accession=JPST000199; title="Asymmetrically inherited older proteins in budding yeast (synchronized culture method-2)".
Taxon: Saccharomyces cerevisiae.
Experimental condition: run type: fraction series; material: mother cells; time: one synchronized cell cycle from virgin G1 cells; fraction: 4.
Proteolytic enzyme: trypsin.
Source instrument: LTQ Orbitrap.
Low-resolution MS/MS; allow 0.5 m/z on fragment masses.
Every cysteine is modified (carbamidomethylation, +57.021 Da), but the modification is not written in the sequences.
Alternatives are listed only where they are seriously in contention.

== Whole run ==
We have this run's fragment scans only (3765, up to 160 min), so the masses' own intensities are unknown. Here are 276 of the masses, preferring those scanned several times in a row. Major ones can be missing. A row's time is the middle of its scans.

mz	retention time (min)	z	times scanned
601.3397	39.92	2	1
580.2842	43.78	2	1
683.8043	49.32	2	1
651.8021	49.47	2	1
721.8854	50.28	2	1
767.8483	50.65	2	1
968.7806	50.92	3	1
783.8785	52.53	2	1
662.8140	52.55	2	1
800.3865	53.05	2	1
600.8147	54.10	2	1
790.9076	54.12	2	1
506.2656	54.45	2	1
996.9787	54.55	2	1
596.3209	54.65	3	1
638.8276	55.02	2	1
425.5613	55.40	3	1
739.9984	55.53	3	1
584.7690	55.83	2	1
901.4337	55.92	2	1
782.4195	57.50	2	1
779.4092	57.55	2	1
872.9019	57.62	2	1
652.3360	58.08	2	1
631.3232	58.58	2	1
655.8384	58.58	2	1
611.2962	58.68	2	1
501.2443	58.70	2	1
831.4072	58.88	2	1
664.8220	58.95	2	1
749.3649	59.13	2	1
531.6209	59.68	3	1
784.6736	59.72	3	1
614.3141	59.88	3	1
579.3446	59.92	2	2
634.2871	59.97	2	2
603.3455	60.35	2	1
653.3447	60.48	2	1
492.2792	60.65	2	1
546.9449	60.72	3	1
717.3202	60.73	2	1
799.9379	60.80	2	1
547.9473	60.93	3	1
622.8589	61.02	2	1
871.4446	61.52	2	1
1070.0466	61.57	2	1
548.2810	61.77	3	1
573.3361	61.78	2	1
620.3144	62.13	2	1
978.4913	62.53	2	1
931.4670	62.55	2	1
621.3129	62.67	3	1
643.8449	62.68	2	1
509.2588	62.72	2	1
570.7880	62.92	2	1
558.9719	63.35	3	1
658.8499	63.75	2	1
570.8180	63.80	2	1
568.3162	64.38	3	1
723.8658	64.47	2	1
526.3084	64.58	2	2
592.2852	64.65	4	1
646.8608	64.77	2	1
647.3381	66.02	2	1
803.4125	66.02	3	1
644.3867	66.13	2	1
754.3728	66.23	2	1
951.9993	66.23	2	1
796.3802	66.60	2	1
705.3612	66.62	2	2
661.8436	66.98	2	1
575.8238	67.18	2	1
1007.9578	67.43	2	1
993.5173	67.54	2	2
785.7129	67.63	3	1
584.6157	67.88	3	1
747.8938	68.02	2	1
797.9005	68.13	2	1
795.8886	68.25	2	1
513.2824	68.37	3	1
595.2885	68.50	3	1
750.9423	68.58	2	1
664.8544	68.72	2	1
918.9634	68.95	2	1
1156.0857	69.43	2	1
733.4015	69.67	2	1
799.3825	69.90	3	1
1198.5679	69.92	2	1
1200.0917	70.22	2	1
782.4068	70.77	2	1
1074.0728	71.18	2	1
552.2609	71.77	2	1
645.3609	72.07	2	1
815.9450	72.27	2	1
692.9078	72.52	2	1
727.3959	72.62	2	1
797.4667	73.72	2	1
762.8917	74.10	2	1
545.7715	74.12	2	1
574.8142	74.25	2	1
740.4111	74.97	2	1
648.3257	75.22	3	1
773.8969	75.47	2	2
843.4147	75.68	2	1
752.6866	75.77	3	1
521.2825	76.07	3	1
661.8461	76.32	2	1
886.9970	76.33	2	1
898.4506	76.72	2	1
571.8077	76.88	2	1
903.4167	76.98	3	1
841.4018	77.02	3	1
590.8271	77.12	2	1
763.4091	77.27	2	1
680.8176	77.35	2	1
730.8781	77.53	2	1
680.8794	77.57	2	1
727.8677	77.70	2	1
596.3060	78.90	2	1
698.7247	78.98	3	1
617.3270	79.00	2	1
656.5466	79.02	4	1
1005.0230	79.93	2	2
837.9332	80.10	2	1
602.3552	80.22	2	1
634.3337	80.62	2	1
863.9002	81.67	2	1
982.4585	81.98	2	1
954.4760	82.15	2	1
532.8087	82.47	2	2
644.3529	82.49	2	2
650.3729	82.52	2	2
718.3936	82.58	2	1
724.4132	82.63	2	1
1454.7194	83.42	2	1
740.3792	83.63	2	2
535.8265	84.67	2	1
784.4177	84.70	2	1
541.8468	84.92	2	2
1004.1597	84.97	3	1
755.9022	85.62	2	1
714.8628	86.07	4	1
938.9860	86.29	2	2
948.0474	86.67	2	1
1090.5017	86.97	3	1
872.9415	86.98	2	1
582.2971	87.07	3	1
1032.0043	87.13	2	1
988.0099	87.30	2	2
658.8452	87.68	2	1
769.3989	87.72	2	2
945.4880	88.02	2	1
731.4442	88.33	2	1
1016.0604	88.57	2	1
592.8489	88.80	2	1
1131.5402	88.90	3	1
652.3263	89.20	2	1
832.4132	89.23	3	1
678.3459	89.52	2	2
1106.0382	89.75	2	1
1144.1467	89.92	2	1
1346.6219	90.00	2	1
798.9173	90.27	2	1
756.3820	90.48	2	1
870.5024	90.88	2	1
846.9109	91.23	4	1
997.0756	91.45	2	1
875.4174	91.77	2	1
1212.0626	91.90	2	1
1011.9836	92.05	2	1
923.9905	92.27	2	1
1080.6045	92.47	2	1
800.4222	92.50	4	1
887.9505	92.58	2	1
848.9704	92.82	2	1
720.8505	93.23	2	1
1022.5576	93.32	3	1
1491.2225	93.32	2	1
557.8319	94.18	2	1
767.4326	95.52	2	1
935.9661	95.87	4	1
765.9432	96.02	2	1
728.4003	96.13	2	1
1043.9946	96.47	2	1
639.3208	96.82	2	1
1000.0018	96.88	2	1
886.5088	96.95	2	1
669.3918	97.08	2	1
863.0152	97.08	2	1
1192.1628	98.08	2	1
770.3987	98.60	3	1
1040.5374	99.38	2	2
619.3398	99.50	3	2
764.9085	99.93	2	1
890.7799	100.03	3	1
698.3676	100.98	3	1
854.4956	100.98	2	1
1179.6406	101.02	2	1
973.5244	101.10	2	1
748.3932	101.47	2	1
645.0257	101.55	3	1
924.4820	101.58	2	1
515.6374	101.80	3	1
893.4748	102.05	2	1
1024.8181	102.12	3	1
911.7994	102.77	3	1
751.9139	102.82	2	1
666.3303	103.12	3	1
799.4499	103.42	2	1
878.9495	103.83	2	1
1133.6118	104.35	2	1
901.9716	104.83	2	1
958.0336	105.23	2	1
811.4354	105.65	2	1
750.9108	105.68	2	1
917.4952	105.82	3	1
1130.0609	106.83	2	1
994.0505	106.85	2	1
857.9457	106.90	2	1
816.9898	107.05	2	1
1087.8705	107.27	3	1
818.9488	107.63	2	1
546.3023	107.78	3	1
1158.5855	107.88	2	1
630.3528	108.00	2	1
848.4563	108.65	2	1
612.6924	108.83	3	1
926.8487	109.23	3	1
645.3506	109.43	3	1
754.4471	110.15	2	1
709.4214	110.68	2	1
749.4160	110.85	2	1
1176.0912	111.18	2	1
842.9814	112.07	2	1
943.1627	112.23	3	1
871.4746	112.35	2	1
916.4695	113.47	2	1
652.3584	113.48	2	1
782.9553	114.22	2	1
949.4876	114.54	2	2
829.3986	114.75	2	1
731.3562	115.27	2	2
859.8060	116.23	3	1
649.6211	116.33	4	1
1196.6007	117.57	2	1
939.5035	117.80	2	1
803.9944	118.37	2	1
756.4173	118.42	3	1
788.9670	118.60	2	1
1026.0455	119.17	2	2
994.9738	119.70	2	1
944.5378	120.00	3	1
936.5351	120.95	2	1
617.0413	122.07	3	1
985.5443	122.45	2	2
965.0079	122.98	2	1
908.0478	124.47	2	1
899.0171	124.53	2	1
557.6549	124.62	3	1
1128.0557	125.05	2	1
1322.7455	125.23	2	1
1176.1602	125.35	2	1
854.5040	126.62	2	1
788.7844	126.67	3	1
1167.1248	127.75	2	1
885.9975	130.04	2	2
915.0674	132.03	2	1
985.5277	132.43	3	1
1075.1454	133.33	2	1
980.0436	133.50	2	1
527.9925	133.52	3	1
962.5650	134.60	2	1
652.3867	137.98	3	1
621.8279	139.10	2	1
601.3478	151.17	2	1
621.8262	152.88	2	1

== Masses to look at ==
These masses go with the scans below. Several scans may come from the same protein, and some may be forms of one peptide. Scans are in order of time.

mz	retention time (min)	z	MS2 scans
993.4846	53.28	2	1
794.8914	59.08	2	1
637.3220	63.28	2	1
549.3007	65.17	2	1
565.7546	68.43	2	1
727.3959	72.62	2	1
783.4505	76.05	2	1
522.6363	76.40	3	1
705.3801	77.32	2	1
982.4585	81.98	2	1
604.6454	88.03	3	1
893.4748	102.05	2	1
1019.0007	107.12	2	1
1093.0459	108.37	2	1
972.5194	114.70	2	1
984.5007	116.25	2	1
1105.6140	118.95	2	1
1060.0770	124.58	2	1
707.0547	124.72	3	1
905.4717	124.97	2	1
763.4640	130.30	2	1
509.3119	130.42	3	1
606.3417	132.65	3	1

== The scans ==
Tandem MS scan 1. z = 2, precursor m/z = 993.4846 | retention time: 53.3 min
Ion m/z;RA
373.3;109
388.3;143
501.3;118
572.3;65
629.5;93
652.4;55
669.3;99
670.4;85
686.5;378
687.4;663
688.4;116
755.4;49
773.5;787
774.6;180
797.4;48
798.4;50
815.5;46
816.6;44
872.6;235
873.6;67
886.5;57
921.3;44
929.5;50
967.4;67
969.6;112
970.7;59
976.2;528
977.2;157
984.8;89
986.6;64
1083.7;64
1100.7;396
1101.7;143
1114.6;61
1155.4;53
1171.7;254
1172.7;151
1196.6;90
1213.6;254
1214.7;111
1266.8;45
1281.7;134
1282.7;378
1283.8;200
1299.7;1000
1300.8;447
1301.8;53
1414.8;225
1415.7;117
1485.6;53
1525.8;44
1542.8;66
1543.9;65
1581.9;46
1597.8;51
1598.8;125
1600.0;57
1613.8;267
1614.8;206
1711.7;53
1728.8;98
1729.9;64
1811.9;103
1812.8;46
Ions assigned: 1299.7 = y12, 773.5 = y7, 687.4 = b6, 1300.8 = y12 13C, 1100.7 = y10, 686.5 = y6, 1282.7 = y12-NH3 or b12-H2O, 1613.8 = y15, 1171.7 = y11, 1213.6 = b11, 872.6 = y8, 1414.8 = y13, 1614.8 = y15 13C, 774.6 = y7 13C, 1172.7 = y11 13C, 1101.7 = y10 13C, 388.3 = y3, 1281.7 = y12-H2O, 1598.8 = b15, 501.3 = y4, 1415.7 = y13 13C, 688.4 = b6 13C, 969.6 = y9-NH3, 1214.7 = b11 13C, 373.3 = b3, 1811.9 = b17, 669.3 = b6-H2O, 1728.8 = y16, 629.5 = y5, 1196.6 = b11-NH3, 984.8 = p-H2O++, 873.6 = y8 13C, 1542.8 = y14, 572.3 = b5, 1543.9 = y14 13C, 1083.7 = y10-NH3, 1729.9 = y16 13C, 986.6 = y9, 1114.6 = b10, 970.7 = y9-NH3 13C, 886.5 = b8, 1600.0 = b15 13C, 1485.6 = b14, 929.5 = y17++, 798.4 = b7-NH3, 797.4 = b7-H2O, 1581.9 = b15-NH3, 1812.8 = b17 13C, 815.5 = b7, 1525.8 = y14-NH3
Best match: KEDAQDQANNVSGQINVR
Match confidence: 0.99
Protein: Phosphopantothenoylcysteine decarboxylase subunit SIS2 (SIS2, P36024)

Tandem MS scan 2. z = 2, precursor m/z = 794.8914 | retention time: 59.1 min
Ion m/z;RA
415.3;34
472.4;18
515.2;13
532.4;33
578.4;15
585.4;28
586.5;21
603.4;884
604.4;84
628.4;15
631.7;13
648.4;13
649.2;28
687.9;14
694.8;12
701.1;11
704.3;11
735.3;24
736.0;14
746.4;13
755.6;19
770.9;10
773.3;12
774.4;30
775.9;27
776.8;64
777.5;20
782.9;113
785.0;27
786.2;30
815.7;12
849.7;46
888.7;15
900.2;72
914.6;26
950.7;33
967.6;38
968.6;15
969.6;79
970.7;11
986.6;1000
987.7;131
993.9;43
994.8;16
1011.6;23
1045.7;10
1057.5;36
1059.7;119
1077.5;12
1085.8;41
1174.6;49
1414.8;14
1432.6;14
Ions assigned: 986.6 = b8, 603.4 = y5, 987.7 = b8 13C, 604.4 = y5 13C, 969.6 = b8-NH3, 1174.6 = y10, 1057.5 = b9, 415.3 = b3, 532.4 = y4, 786.2 = p-H2O++, 774.4 = b6, 585.4 = y5-H2O, 914.6 = y8, 1011.6 = y9, 970.7 = b8-NH3 13C
Best match: REEYPVPDAPPYR
Match confidence: 0.99
Protein: Eukaryotic translation initiation factor 4B (TIF3, P34167)

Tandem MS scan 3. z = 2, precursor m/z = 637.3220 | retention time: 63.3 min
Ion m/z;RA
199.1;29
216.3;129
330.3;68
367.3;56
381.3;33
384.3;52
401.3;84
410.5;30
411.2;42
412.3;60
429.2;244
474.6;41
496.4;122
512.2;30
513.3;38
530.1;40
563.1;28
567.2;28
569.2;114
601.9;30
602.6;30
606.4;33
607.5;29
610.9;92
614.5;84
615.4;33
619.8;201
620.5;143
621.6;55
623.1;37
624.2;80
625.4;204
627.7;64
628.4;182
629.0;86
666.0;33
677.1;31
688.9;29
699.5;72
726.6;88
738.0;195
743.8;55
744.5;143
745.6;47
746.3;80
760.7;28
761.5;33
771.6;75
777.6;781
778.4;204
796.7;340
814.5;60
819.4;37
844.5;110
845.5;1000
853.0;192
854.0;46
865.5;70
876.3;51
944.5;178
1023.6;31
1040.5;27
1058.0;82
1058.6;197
Ions assigned: 845.5 = y7, 429.2 = b4, 625.4 = b6-H2O, 1058.6 = y9, 628.4 = p-H2O++, 944.5 = y8, 744.5 = y6, 216.3 = b2, 401.3 = a4, 330.3 = b3, 412.3 = b4-NH3, 745.6 = y6 13C, 411.2 = b4-H2O, 513.3 = b5-NH3, 199.1 = b2-NH3
Best match: TNNVTLEDFSK(+6.02)
Match confidence: 0.70
Protein: 5'-3' exoribonuclease 1 (XRN1, P22147), if the peptide is right

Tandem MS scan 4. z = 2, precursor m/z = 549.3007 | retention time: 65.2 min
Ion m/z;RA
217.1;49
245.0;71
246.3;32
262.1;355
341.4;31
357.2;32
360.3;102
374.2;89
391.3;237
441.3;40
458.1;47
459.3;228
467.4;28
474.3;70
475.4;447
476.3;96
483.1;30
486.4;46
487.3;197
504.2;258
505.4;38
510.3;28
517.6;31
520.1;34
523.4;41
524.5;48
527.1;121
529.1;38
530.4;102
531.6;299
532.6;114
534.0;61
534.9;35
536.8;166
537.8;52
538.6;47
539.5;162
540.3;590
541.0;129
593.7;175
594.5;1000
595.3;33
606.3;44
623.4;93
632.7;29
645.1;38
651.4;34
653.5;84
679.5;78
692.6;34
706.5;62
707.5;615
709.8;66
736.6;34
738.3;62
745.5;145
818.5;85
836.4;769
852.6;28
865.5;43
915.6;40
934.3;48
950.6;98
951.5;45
Ions assigned: 594.5 = y5, 836.4 = y7, 707.5 = y6, 540.3 = p-H2O++, 262.1 = b2, 504.2 = b4, 391.3 = b3, 487.3 = b4-NH3, 950.6 = y8, 374.2 = b3-NH3, 818.5 = y7-H2O or a7, 245.0 = b2-NH3, 486.4 = b4-H2O, 951.5 = y8 13C, 595.3 = y5 13C
Best match: FNEILDNVK(+6.02)
Match confidence: 0.95
Protein: Protein TED1 (TED1, P40533)

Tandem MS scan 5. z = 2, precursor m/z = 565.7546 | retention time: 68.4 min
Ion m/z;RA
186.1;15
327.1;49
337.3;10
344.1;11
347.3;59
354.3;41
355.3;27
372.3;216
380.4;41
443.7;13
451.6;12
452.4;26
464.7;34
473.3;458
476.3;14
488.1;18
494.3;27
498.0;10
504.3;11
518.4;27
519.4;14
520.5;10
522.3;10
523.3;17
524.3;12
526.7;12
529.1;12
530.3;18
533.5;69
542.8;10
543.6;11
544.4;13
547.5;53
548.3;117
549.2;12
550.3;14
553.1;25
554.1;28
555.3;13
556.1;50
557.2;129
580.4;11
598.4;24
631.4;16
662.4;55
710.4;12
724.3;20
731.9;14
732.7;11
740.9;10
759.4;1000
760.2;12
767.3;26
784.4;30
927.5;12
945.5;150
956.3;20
Ions assigned: 759.4 = y6, 473.3 = y7++, 372.3 = b3, 945.5 = y7, 557.2 = p-H2O++, 533.5 = y4, 347.3 = y3, 662.4 = y5, 354.3 = b3-H2O, 380.4 = y6++, 784.4 = b6, 452.4 = b4-NH3, 598.4 = b5
Best match: ANWPEWGDR
Match confidence: 0.99
Protein: Protein TED1 (TED1, P40533)

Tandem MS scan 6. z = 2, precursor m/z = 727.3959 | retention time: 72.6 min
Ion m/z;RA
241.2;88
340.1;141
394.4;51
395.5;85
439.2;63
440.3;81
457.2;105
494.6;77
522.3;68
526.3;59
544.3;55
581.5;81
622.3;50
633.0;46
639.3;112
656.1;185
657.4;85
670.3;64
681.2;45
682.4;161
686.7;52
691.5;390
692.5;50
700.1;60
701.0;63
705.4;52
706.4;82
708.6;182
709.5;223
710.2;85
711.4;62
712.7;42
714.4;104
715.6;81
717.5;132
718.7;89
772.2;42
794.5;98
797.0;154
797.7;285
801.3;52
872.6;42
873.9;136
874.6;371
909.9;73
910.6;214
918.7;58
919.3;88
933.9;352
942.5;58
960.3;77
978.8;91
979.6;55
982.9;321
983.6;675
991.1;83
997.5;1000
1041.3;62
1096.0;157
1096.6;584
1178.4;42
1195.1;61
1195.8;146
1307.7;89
Ions assigned: 997.5 = y9, 1096.6 = y10, 797.7 = y7, 910.6 = y8, 682.4 = y6, 1195.8 = y11, 340.1 = b4-H2O, 639.3 = b7-H2O, 457.2 = b5, 241.2 = b3-H2O, 395.5 = y3, 657.4 = b7, 581.5 = y5, 440.3 = b5-NH3, 494.6 = y4, 960.3 = b10, 439.2 = b5-H2O, 526.3 = b6-H2O, 942.5 = b10-H2O, 544.3 = b6, 772.2 = b8
Best match: NGSVVSIDTSVLEK(+6.02)
Match confidence: 0.99
Protein: Malate dehydrogenase, peroxisomal (MDH3, P32419)

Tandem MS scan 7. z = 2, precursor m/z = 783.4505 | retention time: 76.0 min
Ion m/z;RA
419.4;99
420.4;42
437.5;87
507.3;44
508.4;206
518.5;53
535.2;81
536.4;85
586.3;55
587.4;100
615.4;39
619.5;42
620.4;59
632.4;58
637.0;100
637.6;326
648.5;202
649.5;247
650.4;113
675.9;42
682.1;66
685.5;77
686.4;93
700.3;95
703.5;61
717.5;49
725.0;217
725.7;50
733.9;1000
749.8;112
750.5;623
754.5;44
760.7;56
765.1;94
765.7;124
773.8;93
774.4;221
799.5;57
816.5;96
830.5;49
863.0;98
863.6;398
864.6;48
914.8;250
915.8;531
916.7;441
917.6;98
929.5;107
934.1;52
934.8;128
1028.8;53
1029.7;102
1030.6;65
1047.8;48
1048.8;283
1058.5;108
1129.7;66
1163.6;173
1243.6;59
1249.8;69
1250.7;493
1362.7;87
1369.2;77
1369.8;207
Ions assigned: 750.5 = b7, 863.6 = b8, 637.6 = b6, 774.4 = p-H2O++, 508.4 = a5, 929.5 = y8, 816.5 = y7, 686.4 = y6-NH3, 536.4 = b5, 685.5 = y6-H2O, 703.5 = y6, 799.5 = y7-NH3, 518.5 = b5-H2O, 864.6 = b8 13C, 619.5 = b6-H2O
Best match: MSGLFTIISKDLLK
Match confidence: 0.90
Protein: Putative uncharacterized protein YOL046C (YOL046C, Q08216)

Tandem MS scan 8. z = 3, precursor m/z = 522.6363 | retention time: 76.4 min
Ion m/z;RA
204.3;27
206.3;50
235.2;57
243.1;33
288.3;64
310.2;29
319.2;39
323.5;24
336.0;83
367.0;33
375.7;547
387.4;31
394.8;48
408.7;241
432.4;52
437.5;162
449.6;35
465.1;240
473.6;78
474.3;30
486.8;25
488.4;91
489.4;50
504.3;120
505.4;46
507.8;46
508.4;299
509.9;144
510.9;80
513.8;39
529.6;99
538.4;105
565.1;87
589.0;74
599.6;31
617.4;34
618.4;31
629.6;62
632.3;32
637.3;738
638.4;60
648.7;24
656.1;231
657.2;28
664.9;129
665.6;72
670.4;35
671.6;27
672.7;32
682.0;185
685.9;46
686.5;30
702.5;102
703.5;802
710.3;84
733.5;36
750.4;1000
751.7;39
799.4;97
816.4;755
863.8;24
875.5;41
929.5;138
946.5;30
The same neutral mass as scan 7, at another charge and at about the same time. Recurring here: that scan's b6, b7, y6, y7 and y8.
Ions assigned: 750.4 = b7, 703.5 = y6, 816.4 = y7, 637.3 = b6, 375.7 = b7++, 408.7 = y7++, 465.1 = y8++, 929.5 = y8, 488.4 = y4, 710.3 = b13++, 638.4 = b6 13C
Best match: MSGLFTIISKDLLK
Match confidence: 0.90
Protein: Putative uncharacterized protein YOL046C (YOL046C, Q08216)

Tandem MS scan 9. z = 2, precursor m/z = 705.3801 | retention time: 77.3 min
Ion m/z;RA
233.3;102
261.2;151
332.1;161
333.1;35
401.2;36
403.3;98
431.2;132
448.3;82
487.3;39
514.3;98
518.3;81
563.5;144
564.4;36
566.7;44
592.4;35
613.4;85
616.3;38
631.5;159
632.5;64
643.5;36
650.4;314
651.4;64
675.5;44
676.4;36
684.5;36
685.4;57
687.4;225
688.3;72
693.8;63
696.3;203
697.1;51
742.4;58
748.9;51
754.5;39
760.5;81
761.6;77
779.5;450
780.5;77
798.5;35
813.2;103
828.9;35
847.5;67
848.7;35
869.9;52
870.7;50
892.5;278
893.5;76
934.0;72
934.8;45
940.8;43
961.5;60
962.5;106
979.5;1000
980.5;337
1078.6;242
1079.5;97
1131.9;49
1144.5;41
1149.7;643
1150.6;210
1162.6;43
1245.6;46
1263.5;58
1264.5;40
Ions assigned: 979.5 = y9, 1149.7 = y11, 779.5 = y7, 980.5 = y9 13C, 650.4 = y6, 892.5 = y8, 1078.6 = y10, 1150.6 = y11 13C, 696.3 = p-H2O++, 332.1 = b3, 631.5 = b6, 261.2 = b2, 563.5 = y5, 431.2 = b4, 962.5 = b9, 233.3 = a2, 403.3 = a4, 1079.5 = y10 13C, 613.4 = b6-H2O, 448.3 = y4, 760.5 = b7, 518.3 = b5, 780.5 = y7 13C, 893.5 = y8 13C, 847.5 = b8, 632.5 = b6 13C, 651.4 = y6 13C, 961.5 = y9-H2O, 742.4 = b7-H2O, 1162.6 = b11, 564.4 = y5 13C
Best match: FIAVSLESDSLTK
Match confidence: 0.99
Protein: 5'-3' exoribonuclease 1 (XRN1, P22147)

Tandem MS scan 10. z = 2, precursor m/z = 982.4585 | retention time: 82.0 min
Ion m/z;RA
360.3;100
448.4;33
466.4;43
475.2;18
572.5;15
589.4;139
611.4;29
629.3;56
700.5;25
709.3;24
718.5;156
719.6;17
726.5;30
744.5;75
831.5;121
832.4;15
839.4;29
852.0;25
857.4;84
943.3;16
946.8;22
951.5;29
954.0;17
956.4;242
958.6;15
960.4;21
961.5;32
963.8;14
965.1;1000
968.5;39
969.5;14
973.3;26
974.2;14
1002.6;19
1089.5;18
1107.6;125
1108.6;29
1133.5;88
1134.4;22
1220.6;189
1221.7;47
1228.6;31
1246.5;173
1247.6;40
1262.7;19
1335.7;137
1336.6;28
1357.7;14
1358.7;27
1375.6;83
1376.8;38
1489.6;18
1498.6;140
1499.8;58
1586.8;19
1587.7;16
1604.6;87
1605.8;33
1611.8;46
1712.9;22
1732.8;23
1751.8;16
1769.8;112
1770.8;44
Ions assigned: 1220.6 = y10, 1246.5 = b11, 718.5 = y6, 1498.6 = y12, 589.4 = y5, 1335.7 = y11, 1107.6 = y9, 831.5 = y7, 1769.8 = y15, 360.3 = y3, 1133.5 = b10, 1604.6 = b14, 857.4 = b8, 1375.6 = b12, 744.5 = b7, 629.3 = b6, 1221.7 = y10 13C, 1611.8 = y13, 1770.8 = y15 13C, 466.4 = b5, 1247.6 = b11 13C, 968.5 = b9-H2O, 1376.8 = b12 13C, 448.4 = b5-H2O, 961.5 = y8-NH3, 1228.6 = b11-H2O, 726.5 = b7-H2O, 1108.6 = y9 13C, 839.4 = b8-H2O, 611.4 = b6-H2O, 1336.6 = y11 13C, 1358.7 = b12-NH3, 700.5 = y6-H2O, 1732.8 = b15, 1712.9 = y14, 1134.4 = b10 13C, 960.4 = y8-H2O, 1089.5 = y9-H2O, 719.6 = y6 13C, 832.4 = y7 13C, 1357.7 = b12-H2O, 969.5 = b9-H2O 13C
Best match: GHGTLYDLEFLENDQGR
Match confidence: 0.99
Protein: Saccharopine dehydrogenase [NAD(+), L-lysine-forming] (LYS1, P38998)

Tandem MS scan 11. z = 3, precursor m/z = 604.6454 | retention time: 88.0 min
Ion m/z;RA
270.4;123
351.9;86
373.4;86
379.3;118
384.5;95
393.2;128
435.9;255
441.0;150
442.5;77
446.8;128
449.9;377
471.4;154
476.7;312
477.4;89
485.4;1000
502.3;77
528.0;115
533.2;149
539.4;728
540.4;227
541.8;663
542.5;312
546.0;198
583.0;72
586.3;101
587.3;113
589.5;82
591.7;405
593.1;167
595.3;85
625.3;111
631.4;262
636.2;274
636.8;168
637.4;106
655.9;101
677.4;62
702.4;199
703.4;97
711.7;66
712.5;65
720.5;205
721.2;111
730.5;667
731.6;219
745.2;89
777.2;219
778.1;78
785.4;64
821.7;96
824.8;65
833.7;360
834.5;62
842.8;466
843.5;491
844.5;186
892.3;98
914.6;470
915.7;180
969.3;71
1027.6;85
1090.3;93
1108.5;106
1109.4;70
Ions assigned: 485.4 = b8++, 730.5 = y6, 541.8 = b9++, 843.5 = y7, 914.6 = y8, 842.8 = y14++, 591.7 = b10++, 449.9 = b7++, 833.7 = b14++, 631.4 = y5, 777.2 = b13++, 731.6 = y6 13C, 720.5 = b12++ or y12++, 844.5 = y7 13C, 915.7 = y8 13C, 393.2 = b6++, 625.3 = b5, 655.9 = b11++, 373.4 = y3, 1027.6 = y9, 442.5 = y11+++, 502.3 = y4, 969.3 = b8, 785.4 = b6
Best match: KEDDHCLAIVEELIK
Match confidence: 0.99
Protein: 4-aminobutyrate aminotransferase (UGA1, P17649)

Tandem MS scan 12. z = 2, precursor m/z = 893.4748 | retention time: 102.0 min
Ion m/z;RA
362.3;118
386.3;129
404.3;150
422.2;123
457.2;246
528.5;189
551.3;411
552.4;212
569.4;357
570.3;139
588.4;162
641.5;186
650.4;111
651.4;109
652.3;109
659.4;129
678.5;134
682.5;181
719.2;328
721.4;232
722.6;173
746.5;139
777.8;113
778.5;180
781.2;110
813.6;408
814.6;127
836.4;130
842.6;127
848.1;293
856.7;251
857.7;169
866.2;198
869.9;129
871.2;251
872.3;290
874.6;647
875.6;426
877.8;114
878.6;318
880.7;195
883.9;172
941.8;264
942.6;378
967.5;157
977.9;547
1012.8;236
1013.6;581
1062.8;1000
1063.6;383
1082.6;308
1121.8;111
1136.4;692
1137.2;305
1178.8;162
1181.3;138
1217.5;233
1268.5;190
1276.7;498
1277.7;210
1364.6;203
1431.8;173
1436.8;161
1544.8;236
Ions assigned: 551.3 = y4-H2O, 569.4 = y4, 1082.6 = y9, 1544.8 = y13, 1217.5 = b11, 1364.6 = b12, 1268.5 = y11, 682.5 = y5, 1431.8 = y12, 588.4 = b5-NH3, 967.5 = y8, 404.3 = y3-H2O, 570.3 = y4 13C, 422.2 = y3, 781.2 = y6
Best match: IQLYSVDGEVLFFQK
Match confidence: 0.90
Protein: Translation machinery-associated protein 20 (TMA20, P89886)

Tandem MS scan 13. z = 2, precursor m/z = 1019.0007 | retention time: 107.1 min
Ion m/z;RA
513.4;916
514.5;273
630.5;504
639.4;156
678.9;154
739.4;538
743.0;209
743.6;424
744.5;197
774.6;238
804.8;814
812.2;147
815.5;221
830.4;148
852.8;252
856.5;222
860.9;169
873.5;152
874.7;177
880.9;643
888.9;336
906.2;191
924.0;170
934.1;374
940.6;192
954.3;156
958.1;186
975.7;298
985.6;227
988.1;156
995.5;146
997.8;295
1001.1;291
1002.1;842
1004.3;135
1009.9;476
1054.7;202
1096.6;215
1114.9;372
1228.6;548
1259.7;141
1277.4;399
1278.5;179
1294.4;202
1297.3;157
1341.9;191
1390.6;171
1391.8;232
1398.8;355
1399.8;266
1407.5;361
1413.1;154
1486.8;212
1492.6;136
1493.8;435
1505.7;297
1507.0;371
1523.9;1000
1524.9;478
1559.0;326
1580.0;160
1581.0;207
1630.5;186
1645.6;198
Ions assigned: 880.9 = y15++, 1228.6 = y10, 630.5 = y5, 1009.9 = p-H2O++, 743.6 = y6, 1114.9 = y9, 1407.5 = b12, 1398.8 = y12, 1559.0 = y13, 1399.8 = y12 13C, 985.6 = y8, 856.5 = y7, 744.5 = y6 13C, 1341.9 = y11, 1390.6 = b12-NH3, 639.4 = b5
Best match: YNNSCGLNEEIIQELLK
Match confidence: 0.99
Protein: Protein-lysine N-methyltransferase EFM2 (EFM2, P38347)

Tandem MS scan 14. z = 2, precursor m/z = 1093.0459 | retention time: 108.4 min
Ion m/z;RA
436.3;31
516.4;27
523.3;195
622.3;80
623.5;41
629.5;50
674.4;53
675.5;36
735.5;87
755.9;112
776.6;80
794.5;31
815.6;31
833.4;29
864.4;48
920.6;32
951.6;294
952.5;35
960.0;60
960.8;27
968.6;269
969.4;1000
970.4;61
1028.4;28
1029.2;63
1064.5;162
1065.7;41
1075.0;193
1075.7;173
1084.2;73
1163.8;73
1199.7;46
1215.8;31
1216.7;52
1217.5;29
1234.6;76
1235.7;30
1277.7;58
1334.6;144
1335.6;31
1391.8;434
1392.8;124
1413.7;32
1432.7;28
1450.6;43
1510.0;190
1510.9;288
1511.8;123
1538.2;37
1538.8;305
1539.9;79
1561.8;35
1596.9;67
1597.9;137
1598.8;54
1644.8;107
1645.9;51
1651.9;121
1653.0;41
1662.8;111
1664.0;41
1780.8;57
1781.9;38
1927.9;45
Ions assigned: 1391.8 = y13, 1538.8 = y14, 951.6 = y8, 523.3 = y4, 1064.5 = y9, 1334.6 = y12, 1392.8 = y13 13C, 1651.9 = y15, 1662.8 = b15, 1644.8 = b15-H2O, 735.5 = y6, 776.6 = b6-H2O, 622.3 = y5, 1539.9 = y14 13C, 1234.6 = b11, 1084.2 = p-H2O++, 1163.8 = y10, 1277.7 = y11, 1780.8 = y16, 1216.7 = b11-H2O, 629.5 = b5-H2O, 864.4 = y7, 1927.9 = y17, 1450.6 = b13, 1653.0 = y15 13C, 1664.0 = b15 13C, 623.5 = y5 13C, 1065.7 = y9 13C, 1781.9 = y16 13C, 952.5 = y8 13C, 794.5 = b6, 436.3 = y3, 1335.6 = y12 13C, 1235.7 = b11 13C, 833.4 = b7-H2O, 1432.7 = b13-H2O, 516.4 = b4-H2O
Best match: EKFELFGGNVISELVSCEK
Match confidence: 0.99
Protein: Hsp90 co-chaperone AHA1 (AHA1, Q12449)

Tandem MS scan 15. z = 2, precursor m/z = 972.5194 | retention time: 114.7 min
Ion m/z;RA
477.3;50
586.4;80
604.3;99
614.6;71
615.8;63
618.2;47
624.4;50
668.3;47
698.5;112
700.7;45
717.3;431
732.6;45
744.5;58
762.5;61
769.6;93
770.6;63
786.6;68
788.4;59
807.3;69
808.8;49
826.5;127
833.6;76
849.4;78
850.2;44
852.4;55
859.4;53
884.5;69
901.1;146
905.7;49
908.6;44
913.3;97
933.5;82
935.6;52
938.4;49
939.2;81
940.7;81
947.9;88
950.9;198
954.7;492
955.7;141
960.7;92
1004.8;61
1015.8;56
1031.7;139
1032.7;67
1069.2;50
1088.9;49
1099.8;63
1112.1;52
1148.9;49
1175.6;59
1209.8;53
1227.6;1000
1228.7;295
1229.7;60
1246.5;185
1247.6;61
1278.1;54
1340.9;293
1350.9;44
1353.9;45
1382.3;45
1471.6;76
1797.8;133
Ions assigned: 1227.6 = y11, 717.3 = b6, 1228.7 = y11 13C, 1340.9 = y12, 1246.5 = b11, 1031.7 = y9, 1797.8 = b16, 698.5 = y6, 604.3 = b5, 913.3 = b8, 769.6 = y7, 586.4 = b5-H2O, 884.5 = y8, 1032.7 = y9 13C, 1247.6 = b11 13C, 1175.6 = b10
Best match: MIEVMLPVFDAPQNLVK
Match confidence: 0.99
Protein: Pyruvate decarboxylase isozyme 2 (PDC5, P16467)

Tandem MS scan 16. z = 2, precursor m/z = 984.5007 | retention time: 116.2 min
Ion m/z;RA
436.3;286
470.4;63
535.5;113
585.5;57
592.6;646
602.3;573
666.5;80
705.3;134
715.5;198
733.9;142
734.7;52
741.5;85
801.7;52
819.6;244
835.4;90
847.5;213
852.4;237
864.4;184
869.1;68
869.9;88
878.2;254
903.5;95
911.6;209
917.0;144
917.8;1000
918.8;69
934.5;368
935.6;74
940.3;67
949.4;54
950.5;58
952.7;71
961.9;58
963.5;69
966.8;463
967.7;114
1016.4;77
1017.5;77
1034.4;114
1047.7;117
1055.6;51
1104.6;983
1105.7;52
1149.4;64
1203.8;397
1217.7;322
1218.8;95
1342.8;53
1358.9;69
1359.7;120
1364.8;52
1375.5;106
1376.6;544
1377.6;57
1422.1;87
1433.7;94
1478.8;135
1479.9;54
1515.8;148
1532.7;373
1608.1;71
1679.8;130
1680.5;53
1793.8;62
Ions assigned: 1104.6 = y10, 592.6 = y5, 1376.6 = b13, 1532.7 = b15, 934.5 = y8, 1217.7 = y11, 436.3 = y3, 878.2 = y16++, 819.6 = y7, 847.5 = b8-NH3, 864.4 = b8, 1515.8 = b15-NH3, 1478.8 = y14, 705.3 = y6, 1679.8 = b16, 1359.7 = b13-NH3, 1047.7 = y9, 1034.4 = b10, 535.5 = y4, 903.5 = b9-H2O, 1218.8 = y11 13C, 1433.7 = b14, 1017.5 = b10-NH3, 1016.4 = b10-H2O, 935.6 = y8 13C, 1608.1 = y15, 869.1 = y16-H2O++, 1149.4 = b11, 1793.8 = b17, 1377.6 = b13 13C, 1479.9 = y14 13C, 1105.7 = y10 13C, 1364.8 = y12
Best match: NVFEGGFLGLDNIGVFNR
Match confidence: 0.99
Protein: Uncharacterized protein YMR196W (YMR196W, Q04336)

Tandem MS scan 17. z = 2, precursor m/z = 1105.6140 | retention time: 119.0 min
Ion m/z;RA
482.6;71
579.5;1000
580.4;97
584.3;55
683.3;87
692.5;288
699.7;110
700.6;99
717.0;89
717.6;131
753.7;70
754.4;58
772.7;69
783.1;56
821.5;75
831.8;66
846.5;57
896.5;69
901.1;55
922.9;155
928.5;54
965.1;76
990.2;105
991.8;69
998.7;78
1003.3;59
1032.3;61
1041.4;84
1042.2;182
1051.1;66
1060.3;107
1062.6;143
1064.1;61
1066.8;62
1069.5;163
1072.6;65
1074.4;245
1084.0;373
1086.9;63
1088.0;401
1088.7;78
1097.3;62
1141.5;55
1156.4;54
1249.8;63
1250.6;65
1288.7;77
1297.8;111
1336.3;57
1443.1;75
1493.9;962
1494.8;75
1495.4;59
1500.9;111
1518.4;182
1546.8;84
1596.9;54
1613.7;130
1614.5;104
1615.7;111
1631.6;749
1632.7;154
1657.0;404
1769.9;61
Ions assigned: 579.5 = y5, 1493.9 = y13, 1657.0 = y14, 692.5 = y6, 1069.5 = y9, 922.9 = y8, 717.6 = b6, 1500.9 = b13-H2O, 1297.8 = y11, 580.4 = y5 13C, 1288.7 = b11, 1494.8 = y13 13C, 821.5 = y7, 482.6 = y4, 896.5 = b8-NH3, 1769.9 = y15, 1141.5 = b10
Best match: VVNQLYPVDLFTELPPPIR
Match confidence: 0.99
Protein: SED5-binding protein 2 (SFB2, P53953)

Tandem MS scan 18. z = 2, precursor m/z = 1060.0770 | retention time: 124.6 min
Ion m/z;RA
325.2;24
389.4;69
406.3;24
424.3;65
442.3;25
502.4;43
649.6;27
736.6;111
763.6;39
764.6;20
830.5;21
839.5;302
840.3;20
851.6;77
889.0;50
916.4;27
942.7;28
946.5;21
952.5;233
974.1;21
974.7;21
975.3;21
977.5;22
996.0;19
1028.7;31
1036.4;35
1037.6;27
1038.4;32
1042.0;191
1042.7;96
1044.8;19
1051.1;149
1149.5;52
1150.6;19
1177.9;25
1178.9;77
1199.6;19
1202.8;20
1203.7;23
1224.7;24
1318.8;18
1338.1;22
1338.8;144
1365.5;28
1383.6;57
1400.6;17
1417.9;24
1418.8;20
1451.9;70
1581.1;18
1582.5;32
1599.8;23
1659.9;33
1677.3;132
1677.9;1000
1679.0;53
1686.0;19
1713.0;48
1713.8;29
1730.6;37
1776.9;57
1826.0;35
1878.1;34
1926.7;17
Ions assigned: 1677.9 = y14, 839.5 = y14++, 952.5 = y8, 1051.1 = p-H2O++, 1338.8 = y11, 736.6 = y6, 1178.9 = y10, 851.6 = y7, 1451.9 = y12, 389.4 = y3, 424.3 = b4-H2O, 1679.0 = y14 13C, 889.0 = y15++, 1713.0 = b15-H2O, 502.4 = y4, 763.6 = b7-H2O, 1826.0 = b16-H2O, 1878.1 = y16, 1659.9 = y14-H2O, 1713.8 = b15-H2O 13C, 649.6 = y5, 442.3 = b4, 325.2 = b3-H2O, 1599.8 = b14-H2O, 830.5 = y14-H2O++
Best match: QLTVPELCLLTDSFILTR
Match confidence: 0.99
Protein: Probable metalloprotease ARX1 (ARX1, Q03862)

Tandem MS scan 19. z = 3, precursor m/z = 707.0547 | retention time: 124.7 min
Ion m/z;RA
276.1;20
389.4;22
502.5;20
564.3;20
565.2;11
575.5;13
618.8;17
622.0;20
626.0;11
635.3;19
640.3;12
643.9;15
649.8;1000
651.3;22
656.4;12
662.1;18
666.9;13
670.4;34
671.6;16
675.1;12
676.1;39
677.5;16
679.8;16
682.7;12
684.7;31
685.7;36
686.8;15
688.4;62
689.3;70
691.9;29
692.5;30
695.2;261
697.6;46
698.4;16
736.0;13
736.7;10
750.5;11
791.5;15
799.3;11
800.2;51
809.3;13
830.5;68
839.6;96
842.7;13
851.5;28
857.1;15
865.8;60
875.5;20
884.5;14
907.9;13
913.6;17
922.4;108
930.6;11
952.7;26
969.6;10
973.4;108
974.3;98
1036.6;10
Same neutral mass as scan 18, in a different charge state and at about the same time. The peaks in common include scan 18's y3, y5, y7, y8 and y14++.
Ions assigned: 649.8 = y5, 922.4 = b16++, 973.4 = b17++, 839.6 = y14++, 830.5 = y14-H2O++, 692.5 = b12++, 851.5 = y7, 952.7 = y8, 389.4 = y3
Best match: QLTVPELCLLTDSFILTR
Match confidence: 0.90
Protein: Probable metalloprotease ARX1 (ARX1, Q03862)

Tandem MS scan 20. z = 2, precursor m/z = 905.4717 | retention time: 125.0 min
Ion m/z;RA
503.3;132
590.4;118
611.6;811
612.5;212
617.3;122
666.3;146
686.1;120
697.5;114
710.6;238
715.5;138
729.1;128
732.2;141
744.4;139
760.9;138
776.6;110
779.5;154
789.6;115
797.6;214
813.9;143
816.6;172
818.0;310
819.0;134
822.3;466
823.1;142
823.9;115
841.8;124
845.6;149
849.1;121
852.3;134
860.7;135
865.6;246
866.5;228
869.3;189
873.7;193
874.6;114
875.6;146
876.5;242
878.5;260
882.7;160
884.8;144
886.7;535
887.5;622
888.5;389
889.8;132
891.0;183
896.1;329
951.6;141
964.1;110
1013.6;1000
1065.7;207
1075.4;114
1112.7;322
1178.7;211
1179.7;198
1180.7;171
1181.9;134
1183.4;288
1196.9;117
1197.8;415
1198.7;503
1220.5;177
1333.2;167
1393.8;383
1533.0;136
Ions assigned: 1013.6 = y8, 1393.8 = y12, 896.1 = p-H2O++, 1112.7 = y9, 866.5 = y7, 797.6 = b8, 779.5 = b8-H2O, 503.3 = y4, 849.1 = y15++, 590.4 = y5, 697.5 = y12++
Best match: LSESPLAVFFESLNTR
Match confidence: 0.99
Protein: Non-structural maintenance of chromosome element 5 (NSE5, Q03718)

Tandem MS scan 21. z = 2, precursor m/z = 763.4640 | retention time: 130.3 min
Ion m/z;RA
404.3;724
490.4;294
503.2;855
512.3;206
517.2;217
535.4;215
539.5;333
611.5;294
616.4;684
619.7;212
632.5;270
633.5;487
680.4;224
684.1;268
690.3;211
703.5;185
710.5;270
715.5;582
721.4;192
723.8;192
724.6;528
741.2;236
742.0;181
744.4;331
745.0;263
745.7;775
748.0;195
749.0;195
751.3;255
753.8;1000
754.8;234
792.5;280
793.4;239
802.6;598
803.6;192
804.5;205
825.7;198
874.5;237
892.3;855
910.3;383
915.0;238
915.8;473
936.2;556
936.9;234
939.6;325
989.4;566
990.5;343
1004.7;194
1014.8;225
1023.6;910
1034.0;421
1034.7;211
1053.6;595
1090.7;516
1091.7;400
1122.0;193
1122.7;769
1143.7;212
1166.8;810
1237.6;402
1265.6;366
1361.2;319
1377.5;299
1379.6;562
Ions assigned: 1023.6 = b10, 503.2 = y5, 1122.7 = b11, 404.3 = y4, 616.4 = y6, 802.6 = y8, 715.5 = y7, 724.6 = b7, 915.8 = y9, 611.5 = b6, 1014.8 = y10, 1143.7 = y11, 512.3 = b5, 803.6 = y8 13C
Best match: VAVLEVISVLVDAAK
Match confidence: 0.99
Protein: Elongation factor 3B (HEF3, P53978)

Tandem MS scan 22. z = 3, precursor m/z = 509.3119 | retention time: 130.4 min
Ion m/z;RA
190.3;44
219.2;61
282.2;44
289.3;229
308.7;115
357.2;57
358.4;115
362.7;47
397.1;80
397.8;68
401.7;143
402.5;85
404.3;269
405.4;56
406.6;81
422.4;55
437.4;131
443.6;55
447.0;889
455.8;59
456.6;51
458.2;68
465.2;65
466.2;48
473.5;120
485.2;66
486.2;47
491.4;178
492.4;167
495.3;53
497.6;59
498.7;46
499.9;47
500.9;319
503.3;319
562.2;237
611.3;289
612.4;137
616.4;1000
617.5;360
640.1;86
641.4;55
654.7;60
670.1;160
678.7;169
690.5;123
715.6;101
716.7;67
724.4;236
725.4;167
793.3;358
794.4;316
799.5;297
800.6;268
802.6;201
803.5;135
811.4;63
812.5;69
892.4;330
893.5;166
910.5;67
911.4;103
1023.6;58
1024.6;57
The same neutral mass as scan 21, at another charge and at about the same time. The peaks in common include scan 21's b6, b7, b10, y4, y5, y6, y7 and y8.
Ions assigned: 616.4 = y6, 447.0 = b9-H2O++, 617.5 = y6 13C, 503.3 = y5, 611.3 = b6, 404.3 = y4, 562.2 = b11++, 724.4 = b7, 289.3 = y3, 802.6 = y8, 678.7 = y13++, 401.7 = y8++, 612.4 = b6 13C, 803.5 = y8 13C, 690.5 = b14++, 308.7 = y6++, 358.4 = y7++, 715.6 = y7, 406.6 = b8++, 910.5 = b9, 455.8 = b9++, 1023.6 = b10, 405.4 = y4 13C
Best match: VAVLEVISVLVDAAK
Match confidence: 0.99
Protein: Elongation factor 3B (HEF3, P53978)

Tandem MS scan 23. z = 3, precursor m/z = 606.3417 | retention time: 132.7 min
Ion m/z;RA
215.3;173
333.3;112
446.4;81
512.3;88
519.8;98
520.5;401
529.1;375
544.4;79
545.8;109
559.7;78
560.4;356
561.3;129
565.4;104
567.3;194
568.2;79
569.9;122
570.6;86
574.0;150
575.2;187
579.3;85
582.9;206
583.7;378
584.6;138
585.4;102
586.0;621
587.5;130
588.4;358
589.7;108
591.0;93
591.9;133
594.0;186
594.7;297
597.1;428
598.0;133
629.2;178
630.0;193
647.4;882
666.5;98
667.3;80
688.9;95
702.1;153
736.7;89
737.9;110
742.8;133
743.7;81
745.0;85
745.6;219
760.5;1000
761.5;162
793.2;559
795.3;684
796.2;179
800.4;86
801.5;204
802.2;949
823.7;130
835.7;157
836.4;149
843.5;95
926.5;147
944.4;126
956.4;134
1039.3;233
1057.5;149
Ions assigned: 760.5 = y7, 802.2 = y15++, 647.4 = y6, 586.0 = b11++, 793.2 = y15-H2O++, 520.5 = b10-H2O++, 529.1 = b10++, 560.4 = y5, 745.6 = y14++, 215.3 = b2, 761.5 = y7 13C, 561.3 = y5 13C, 333.3 = y3, 843.5 = b8, 688.9 = y13++, 446.4 = y4
Best match: TIILAAMETILSNLDAK
Match confidence: 0.99
Protein: U3 small nucleolar RNA-associated protein 10 (UTP10, P42945)

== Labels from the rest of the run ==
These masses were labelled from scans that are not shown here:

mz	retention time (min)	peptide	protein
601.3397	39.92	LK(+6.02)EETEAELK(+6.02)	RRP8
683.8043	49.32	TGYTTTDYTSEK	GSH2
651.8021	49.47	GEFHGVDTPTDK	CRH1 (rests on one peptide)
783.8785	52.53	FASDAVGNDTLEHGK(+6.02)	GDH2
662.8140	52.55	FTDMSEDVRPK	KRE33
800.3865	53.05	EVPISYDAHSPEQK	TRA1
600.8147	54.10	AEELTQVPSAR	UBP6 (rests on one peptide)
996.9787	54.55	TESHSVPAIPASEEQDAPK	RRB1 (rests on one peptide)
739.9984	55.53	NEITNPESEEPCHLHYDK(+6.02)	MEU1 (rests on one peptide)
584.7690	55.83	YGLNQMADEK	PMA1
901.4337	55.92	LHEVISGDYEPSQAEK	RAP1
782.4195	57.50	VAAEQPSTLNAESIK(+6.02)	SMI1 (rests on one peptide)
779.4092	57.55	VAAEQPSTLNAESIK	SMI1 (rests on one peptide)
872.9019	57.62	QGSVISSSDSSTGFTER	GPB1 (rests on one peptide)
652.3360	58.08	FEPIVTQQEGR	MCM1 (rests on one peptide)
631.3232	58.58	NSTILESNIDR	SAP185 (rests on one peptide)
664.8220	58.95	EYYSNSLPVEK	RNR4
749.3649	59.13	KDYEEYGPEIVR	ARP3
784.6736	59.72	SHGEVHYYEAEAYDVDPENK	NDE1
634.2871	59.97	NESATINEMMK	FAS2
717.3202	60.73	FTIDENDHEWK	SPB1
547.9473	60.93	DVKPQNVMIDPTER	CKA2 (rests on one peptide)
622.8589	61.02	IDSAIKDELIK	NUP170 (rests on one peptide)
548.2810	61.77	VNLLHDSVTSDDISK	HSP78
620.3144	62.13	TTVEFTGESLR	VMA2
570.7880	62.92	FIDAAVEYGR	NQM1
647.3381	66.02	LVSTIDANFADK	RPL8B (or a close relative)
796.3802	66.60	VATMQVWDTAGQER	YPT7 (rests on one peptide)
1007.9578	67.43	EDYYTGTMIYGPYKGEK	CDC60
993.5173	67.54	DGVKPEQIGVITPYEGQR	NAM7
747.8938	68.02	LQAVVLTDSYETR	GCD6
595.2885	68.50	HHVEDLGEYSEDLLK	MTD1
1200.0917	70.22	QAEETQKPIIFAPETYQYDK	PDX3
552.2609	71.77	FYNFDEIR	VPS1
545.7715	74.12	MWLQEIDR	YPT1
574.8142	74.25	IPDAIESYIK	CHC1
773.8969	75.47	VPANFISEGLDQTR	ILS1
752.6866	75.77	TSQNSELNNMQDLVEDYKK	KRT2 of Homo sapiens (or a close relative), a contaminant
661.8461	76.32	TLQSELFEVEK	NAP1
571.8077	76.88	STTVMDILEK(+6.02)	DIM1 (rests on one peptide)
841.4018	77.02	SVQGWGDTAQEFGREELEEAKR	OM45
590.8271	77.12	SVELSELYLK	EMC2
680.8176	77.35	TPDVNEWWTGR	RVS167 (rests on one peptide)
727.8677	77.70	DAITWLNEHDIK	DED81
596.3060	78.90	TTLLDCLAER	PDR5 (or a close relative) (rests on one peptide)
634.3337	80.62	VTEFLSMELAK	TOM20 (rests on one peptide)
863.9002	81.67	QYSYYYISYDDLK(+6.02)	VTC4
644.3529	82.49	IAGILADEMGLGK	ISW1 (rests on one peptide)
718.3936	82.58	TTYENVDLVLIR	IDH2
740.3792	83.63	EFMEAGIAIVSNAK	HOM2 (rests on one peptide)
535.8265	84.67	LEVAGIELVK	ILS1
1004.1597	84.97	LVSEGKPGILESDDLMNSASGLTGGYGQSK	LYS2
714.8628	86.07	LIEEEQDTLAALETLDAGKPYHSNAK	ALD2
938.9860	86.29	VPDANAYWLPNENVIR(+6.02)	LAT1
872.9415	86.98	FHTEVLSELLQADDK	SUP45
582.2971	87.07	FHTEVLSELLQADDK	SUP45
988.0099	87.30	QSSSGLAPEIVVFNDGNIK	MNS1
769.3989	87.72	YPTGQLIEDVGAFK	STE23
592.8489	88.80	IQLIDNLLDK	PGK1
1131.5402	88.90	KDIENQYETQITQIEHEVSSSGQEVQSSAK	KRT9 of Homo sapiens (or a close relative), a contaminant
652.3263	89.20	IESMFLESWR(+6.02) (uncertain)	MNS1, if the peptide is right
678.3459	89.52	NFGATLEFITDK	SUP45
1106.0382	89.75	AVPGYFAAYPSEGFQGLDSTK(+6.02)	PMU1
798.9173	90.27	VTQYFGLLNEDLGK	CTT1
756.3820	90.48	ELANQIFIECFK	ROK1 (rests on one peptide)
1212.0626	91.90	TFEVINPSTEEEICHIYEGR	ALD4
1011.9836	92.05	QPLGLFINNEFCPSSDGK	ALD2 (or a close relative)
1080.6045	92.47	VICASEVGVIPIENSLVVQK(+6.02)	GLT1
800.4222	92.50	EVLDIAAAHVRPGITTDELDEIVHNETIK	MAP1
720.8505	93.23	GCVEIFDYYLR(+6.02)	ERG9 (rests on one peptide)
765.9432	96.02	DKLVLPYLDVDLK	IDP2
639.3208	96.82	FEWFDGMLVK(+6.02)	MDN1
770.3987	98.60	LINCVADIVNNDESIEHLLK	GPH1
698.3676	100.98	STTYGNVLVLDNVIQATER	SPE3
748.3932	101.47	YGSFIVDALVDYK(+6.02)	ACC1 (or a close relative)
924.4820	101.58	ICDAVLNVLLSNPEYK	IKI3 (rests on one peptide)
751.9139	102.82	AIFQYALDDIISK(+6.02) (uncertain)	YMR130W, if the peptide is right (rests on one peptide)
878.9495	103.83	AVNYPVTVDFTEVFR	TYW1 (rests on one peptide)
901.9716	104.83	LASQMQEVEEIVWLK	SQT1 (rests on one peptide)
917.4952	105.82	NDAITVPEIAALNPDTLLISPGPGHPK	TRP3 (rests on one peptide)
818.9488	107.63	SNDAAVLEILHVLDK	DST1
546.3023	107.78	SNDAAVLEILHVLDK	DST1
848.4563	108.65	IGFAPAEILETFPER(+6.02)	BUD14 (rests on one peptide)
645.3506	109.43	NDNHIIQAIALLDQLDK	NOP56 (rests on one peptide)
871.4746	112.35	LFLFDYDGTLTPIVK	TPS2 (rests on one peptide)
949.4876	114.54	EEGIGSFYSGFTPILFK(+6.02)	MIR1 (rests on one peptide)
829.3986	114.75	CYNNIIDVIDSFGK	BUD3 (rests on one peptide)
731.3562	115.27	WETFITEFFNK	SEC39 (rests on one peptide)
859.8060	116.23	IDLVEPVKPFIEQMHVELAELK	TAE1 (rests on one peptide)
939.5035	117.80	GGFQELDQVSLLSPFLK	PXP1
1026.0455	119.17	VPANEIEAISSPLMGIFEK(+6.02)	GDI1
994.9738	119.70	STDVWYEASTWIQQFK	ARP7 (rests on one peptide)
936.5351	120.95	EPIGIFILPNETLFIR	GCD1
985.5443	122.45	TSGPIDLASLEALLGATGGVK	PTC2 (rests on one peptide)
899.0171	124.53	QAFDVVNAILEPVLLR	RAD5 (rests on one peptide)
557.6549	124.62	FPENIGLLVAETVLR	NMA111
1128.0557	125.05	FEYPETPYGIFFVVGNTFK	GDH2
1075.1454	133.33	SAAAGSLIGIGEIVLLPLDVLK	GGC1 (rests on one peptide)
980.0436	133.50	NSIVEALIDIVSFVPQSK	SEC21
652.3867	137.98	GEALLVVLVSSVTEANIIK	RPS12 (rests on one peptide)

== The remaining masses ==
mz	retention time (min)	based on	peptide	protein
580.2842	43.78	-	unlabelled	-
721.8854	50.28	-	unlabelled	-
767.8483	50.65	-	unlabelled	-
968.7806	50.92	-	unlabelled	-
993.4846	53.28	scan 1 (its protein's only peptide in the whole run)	KEDAQDQANNVSGQINVR	SIS2 (rests on one peptide)
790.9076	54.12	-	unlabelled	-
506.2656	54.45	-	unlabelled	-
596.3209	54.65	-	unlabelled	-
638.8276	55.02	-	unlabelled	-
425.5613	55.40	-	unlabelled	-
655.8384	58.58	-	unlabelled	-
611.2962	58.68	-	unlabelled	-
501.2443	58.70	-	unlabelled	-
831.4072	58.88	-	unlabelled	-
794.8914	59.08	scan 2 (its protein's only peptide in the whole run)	REEYPVPDAPPYR	TIF3 (rests on one peptide)
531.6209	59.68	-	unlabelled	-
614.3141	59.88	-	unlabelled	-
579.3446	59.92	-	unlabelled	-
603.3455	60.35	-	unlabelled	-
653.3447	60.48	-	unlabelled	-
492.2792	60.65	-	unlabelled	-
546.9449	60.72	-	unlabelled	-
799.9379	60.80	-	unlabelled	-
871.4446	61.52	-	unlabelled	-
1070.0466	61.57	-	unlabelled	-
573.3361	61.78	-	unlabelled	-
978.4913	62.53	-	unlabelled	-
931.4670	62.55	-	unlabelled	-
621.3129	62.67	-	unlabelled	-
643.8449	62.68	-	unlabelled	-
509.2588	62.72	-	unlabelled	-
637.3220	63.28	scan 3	TNNVTLEDFSK(+6.02) (uncertain)	XRN1, if the peptide is right
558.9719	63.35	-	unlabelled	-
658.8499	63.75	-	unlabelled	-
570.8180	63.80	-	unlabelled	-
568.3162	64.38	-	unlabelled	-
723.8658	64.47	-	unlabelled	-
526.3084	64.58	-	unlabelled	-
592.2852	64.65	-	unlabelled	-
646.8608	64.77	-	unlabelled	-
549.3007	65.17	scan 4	FNEILDNVK(+6.02)	TED1
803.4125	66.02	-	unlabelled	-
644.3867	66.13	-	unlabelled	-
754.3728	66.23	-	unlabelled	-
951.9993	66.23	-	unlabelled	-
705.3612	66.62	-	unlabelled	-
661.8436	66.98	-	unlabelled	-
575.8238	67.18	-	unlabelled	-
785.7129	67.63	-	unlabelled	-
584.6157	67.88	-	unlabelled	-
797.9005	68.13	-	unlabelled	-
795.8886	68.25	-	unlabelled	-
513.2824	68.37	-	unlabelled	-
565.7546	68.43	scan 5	ANWPEWGDR	TED1
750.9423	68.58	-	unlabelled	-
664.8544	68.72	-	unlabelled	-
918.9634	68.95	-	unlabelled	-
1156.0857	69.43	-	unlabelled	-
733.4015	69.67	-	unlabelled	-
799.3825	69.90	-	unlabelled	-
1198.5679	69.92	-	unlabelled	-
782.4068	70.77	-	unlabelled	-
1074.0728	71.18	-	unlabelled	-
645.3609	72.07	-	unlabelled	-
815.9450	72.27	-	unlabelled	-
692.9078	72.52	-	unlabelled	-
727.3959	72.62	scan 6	NGSVVSIDTSVLEK(+6.02)	MDH3
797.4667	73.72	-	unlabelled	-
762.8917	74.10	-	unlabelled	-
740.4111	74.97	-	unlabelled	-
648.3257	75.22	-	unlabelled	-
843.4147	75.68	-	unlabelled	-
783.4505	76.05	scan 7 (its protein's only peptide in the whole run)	MSGLFTIISKDLLK	YOL046C (rests on one peptide)
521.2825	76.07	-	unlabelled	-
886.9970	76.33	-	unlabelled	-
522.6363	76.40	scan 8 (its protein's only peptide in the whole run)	MSGLFTIISKDLLK	YOL046C (rests on one peptide)
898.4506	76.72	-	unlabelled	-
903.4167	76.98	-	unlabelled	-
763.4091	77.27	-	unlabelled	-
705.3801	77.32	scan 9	FIAVSLESDSLTK	XRN1
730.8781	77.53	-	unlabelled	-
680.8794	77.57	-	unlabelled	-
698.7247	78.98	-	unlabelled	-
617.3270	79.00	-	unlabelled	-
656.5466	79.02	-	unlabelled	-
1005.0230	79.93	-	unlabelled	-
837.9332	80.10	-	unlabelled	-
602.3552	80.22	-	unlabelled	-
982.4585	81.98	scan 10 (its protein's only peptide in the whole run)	GHGTLYDLEFLENDQGR	LYS1 (rests on one peptide)
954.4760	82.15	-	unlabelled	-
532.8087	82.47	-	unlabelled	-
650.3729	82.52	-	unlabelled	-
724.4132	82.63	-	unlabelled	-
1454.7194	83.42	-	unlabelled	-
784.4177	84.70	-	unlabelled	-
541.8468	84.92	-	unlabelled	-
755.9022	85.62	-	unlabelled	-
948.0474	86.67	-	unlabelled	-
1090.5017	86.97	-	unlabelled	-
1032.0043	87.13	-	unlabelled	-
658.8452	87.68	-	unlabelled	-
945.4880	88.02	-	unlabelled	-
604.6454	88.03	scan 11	KEDDHCLAIVEELIK	UGA1
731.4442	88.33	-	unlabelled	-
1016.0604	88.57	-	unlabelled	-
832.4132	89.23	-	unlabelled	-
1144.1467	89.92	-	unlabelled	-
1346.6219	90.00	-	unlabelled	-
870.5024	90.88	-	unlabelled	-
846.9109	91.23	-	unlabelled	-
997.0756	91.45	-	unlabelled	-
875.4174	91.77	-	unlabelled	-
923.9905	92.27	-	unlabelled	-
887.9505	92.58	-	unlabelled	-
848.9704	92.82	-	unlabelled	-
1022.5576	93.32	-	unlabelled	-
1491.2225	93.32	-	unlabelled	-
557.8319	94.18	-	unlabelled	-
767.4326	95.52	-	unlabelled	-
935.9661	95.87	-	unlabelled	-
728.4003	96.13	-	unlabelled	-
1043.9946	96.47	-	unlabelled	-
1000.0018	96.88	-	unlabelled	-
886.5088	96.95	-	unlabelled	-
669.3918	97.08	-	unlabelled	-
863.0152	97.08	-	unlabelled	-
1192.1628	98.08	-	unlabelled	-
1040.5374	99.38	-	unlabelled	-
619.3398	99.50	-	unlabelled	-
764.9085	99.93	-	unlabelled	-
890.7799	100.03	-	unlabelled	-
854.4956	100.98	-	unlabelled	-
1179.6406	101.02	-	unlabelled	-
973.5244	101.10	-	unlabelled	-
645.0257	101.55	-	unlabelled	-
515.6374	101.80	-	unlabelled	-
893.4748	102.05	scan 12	IQLYSVDGEVLFFQK	TMA20
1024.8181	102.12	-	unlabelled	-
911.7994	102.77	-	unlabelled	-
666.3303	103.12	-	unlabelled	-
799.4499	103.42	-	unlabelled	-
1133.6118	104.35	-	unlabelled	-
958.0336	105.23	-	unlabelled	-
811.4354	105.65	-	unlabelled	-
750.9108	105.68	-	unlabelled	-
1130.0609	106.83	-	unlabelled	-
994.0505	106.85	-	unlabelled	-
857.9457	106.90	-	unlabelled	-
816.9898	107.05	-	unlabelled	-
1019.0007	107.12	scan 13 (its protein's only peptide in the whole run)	YNNSCGLNEEIIQELLK	EFM2 (rests on one peptide)
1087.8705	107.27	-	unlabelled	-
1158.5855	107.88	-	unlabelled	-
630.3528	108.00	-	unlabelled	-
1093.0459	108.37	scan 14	EKFELFGGNVISELVSCEK	AHA1
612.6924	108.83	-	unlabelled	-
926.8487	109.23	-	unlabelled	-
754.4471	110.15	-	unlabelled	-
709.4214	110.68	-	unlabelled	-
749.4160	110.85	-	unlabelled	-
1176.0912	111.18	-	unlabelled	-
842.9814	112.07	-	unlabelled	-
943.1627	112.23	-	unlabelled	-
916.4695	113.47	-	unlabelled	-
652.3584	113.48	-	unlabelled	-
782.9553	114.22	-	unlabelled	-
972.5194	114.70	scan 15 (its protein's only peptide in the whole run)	MIEVMLPVFDAPQNLVK	PDC5 (rests on one peptide)
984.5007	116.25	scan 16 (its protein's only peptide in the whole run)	NVFEGGFLGLDNIGVFNR	YMR196W (rests on one peptide)
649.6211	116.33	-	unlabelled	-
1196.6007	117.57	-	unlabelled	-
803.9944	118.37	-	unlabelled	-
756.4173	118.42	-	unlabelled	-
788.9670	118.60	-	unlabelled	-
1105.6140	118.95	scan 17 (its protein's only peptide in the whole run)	VVNQLYPVDLFTELPPPIR	SFB2 (rests on one peptide)
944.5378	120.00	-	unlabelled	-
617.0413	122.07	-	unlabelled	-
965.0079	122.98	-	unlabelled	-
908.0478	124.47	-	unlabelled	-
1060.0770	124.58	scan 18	QLTVPELCLLTDSFILTR	ARX1
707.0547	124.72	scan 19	QLTVPELCLLTDSFILTR	ARX1
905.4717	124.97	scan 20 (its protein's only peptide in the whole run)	LSESPLAVFFESLNTR	NSE5 (rests on one peptide)
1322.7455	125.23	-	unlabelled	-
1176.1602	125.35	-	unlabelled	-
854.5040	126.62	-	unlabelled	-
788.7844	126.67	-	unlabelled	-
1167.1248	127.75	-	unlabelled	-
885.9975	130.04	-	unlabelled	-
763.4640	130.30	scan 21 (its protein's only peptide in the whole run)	VAVLEVISVLVDAAK	HEF3 (rests on one peptide)
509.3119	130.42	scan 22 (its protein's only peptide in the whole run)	VAVLEVISVLVDAAK	HEF3 (rests on one peptide)
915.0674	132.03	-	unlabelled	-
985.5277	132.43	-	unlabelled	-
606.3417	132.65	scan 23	TIILAAMETILSNLDAK	UTP10
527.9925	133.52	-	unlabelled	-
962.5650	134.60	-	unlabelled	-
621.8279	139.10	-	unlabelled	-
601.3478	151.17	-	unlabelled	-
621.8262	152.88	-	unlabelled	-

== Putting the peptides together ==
- Scans 4 and 5: 2 peptides of Protein TED1 (TED1, P40533). These scans cover residues 180-197 of its 473 residues.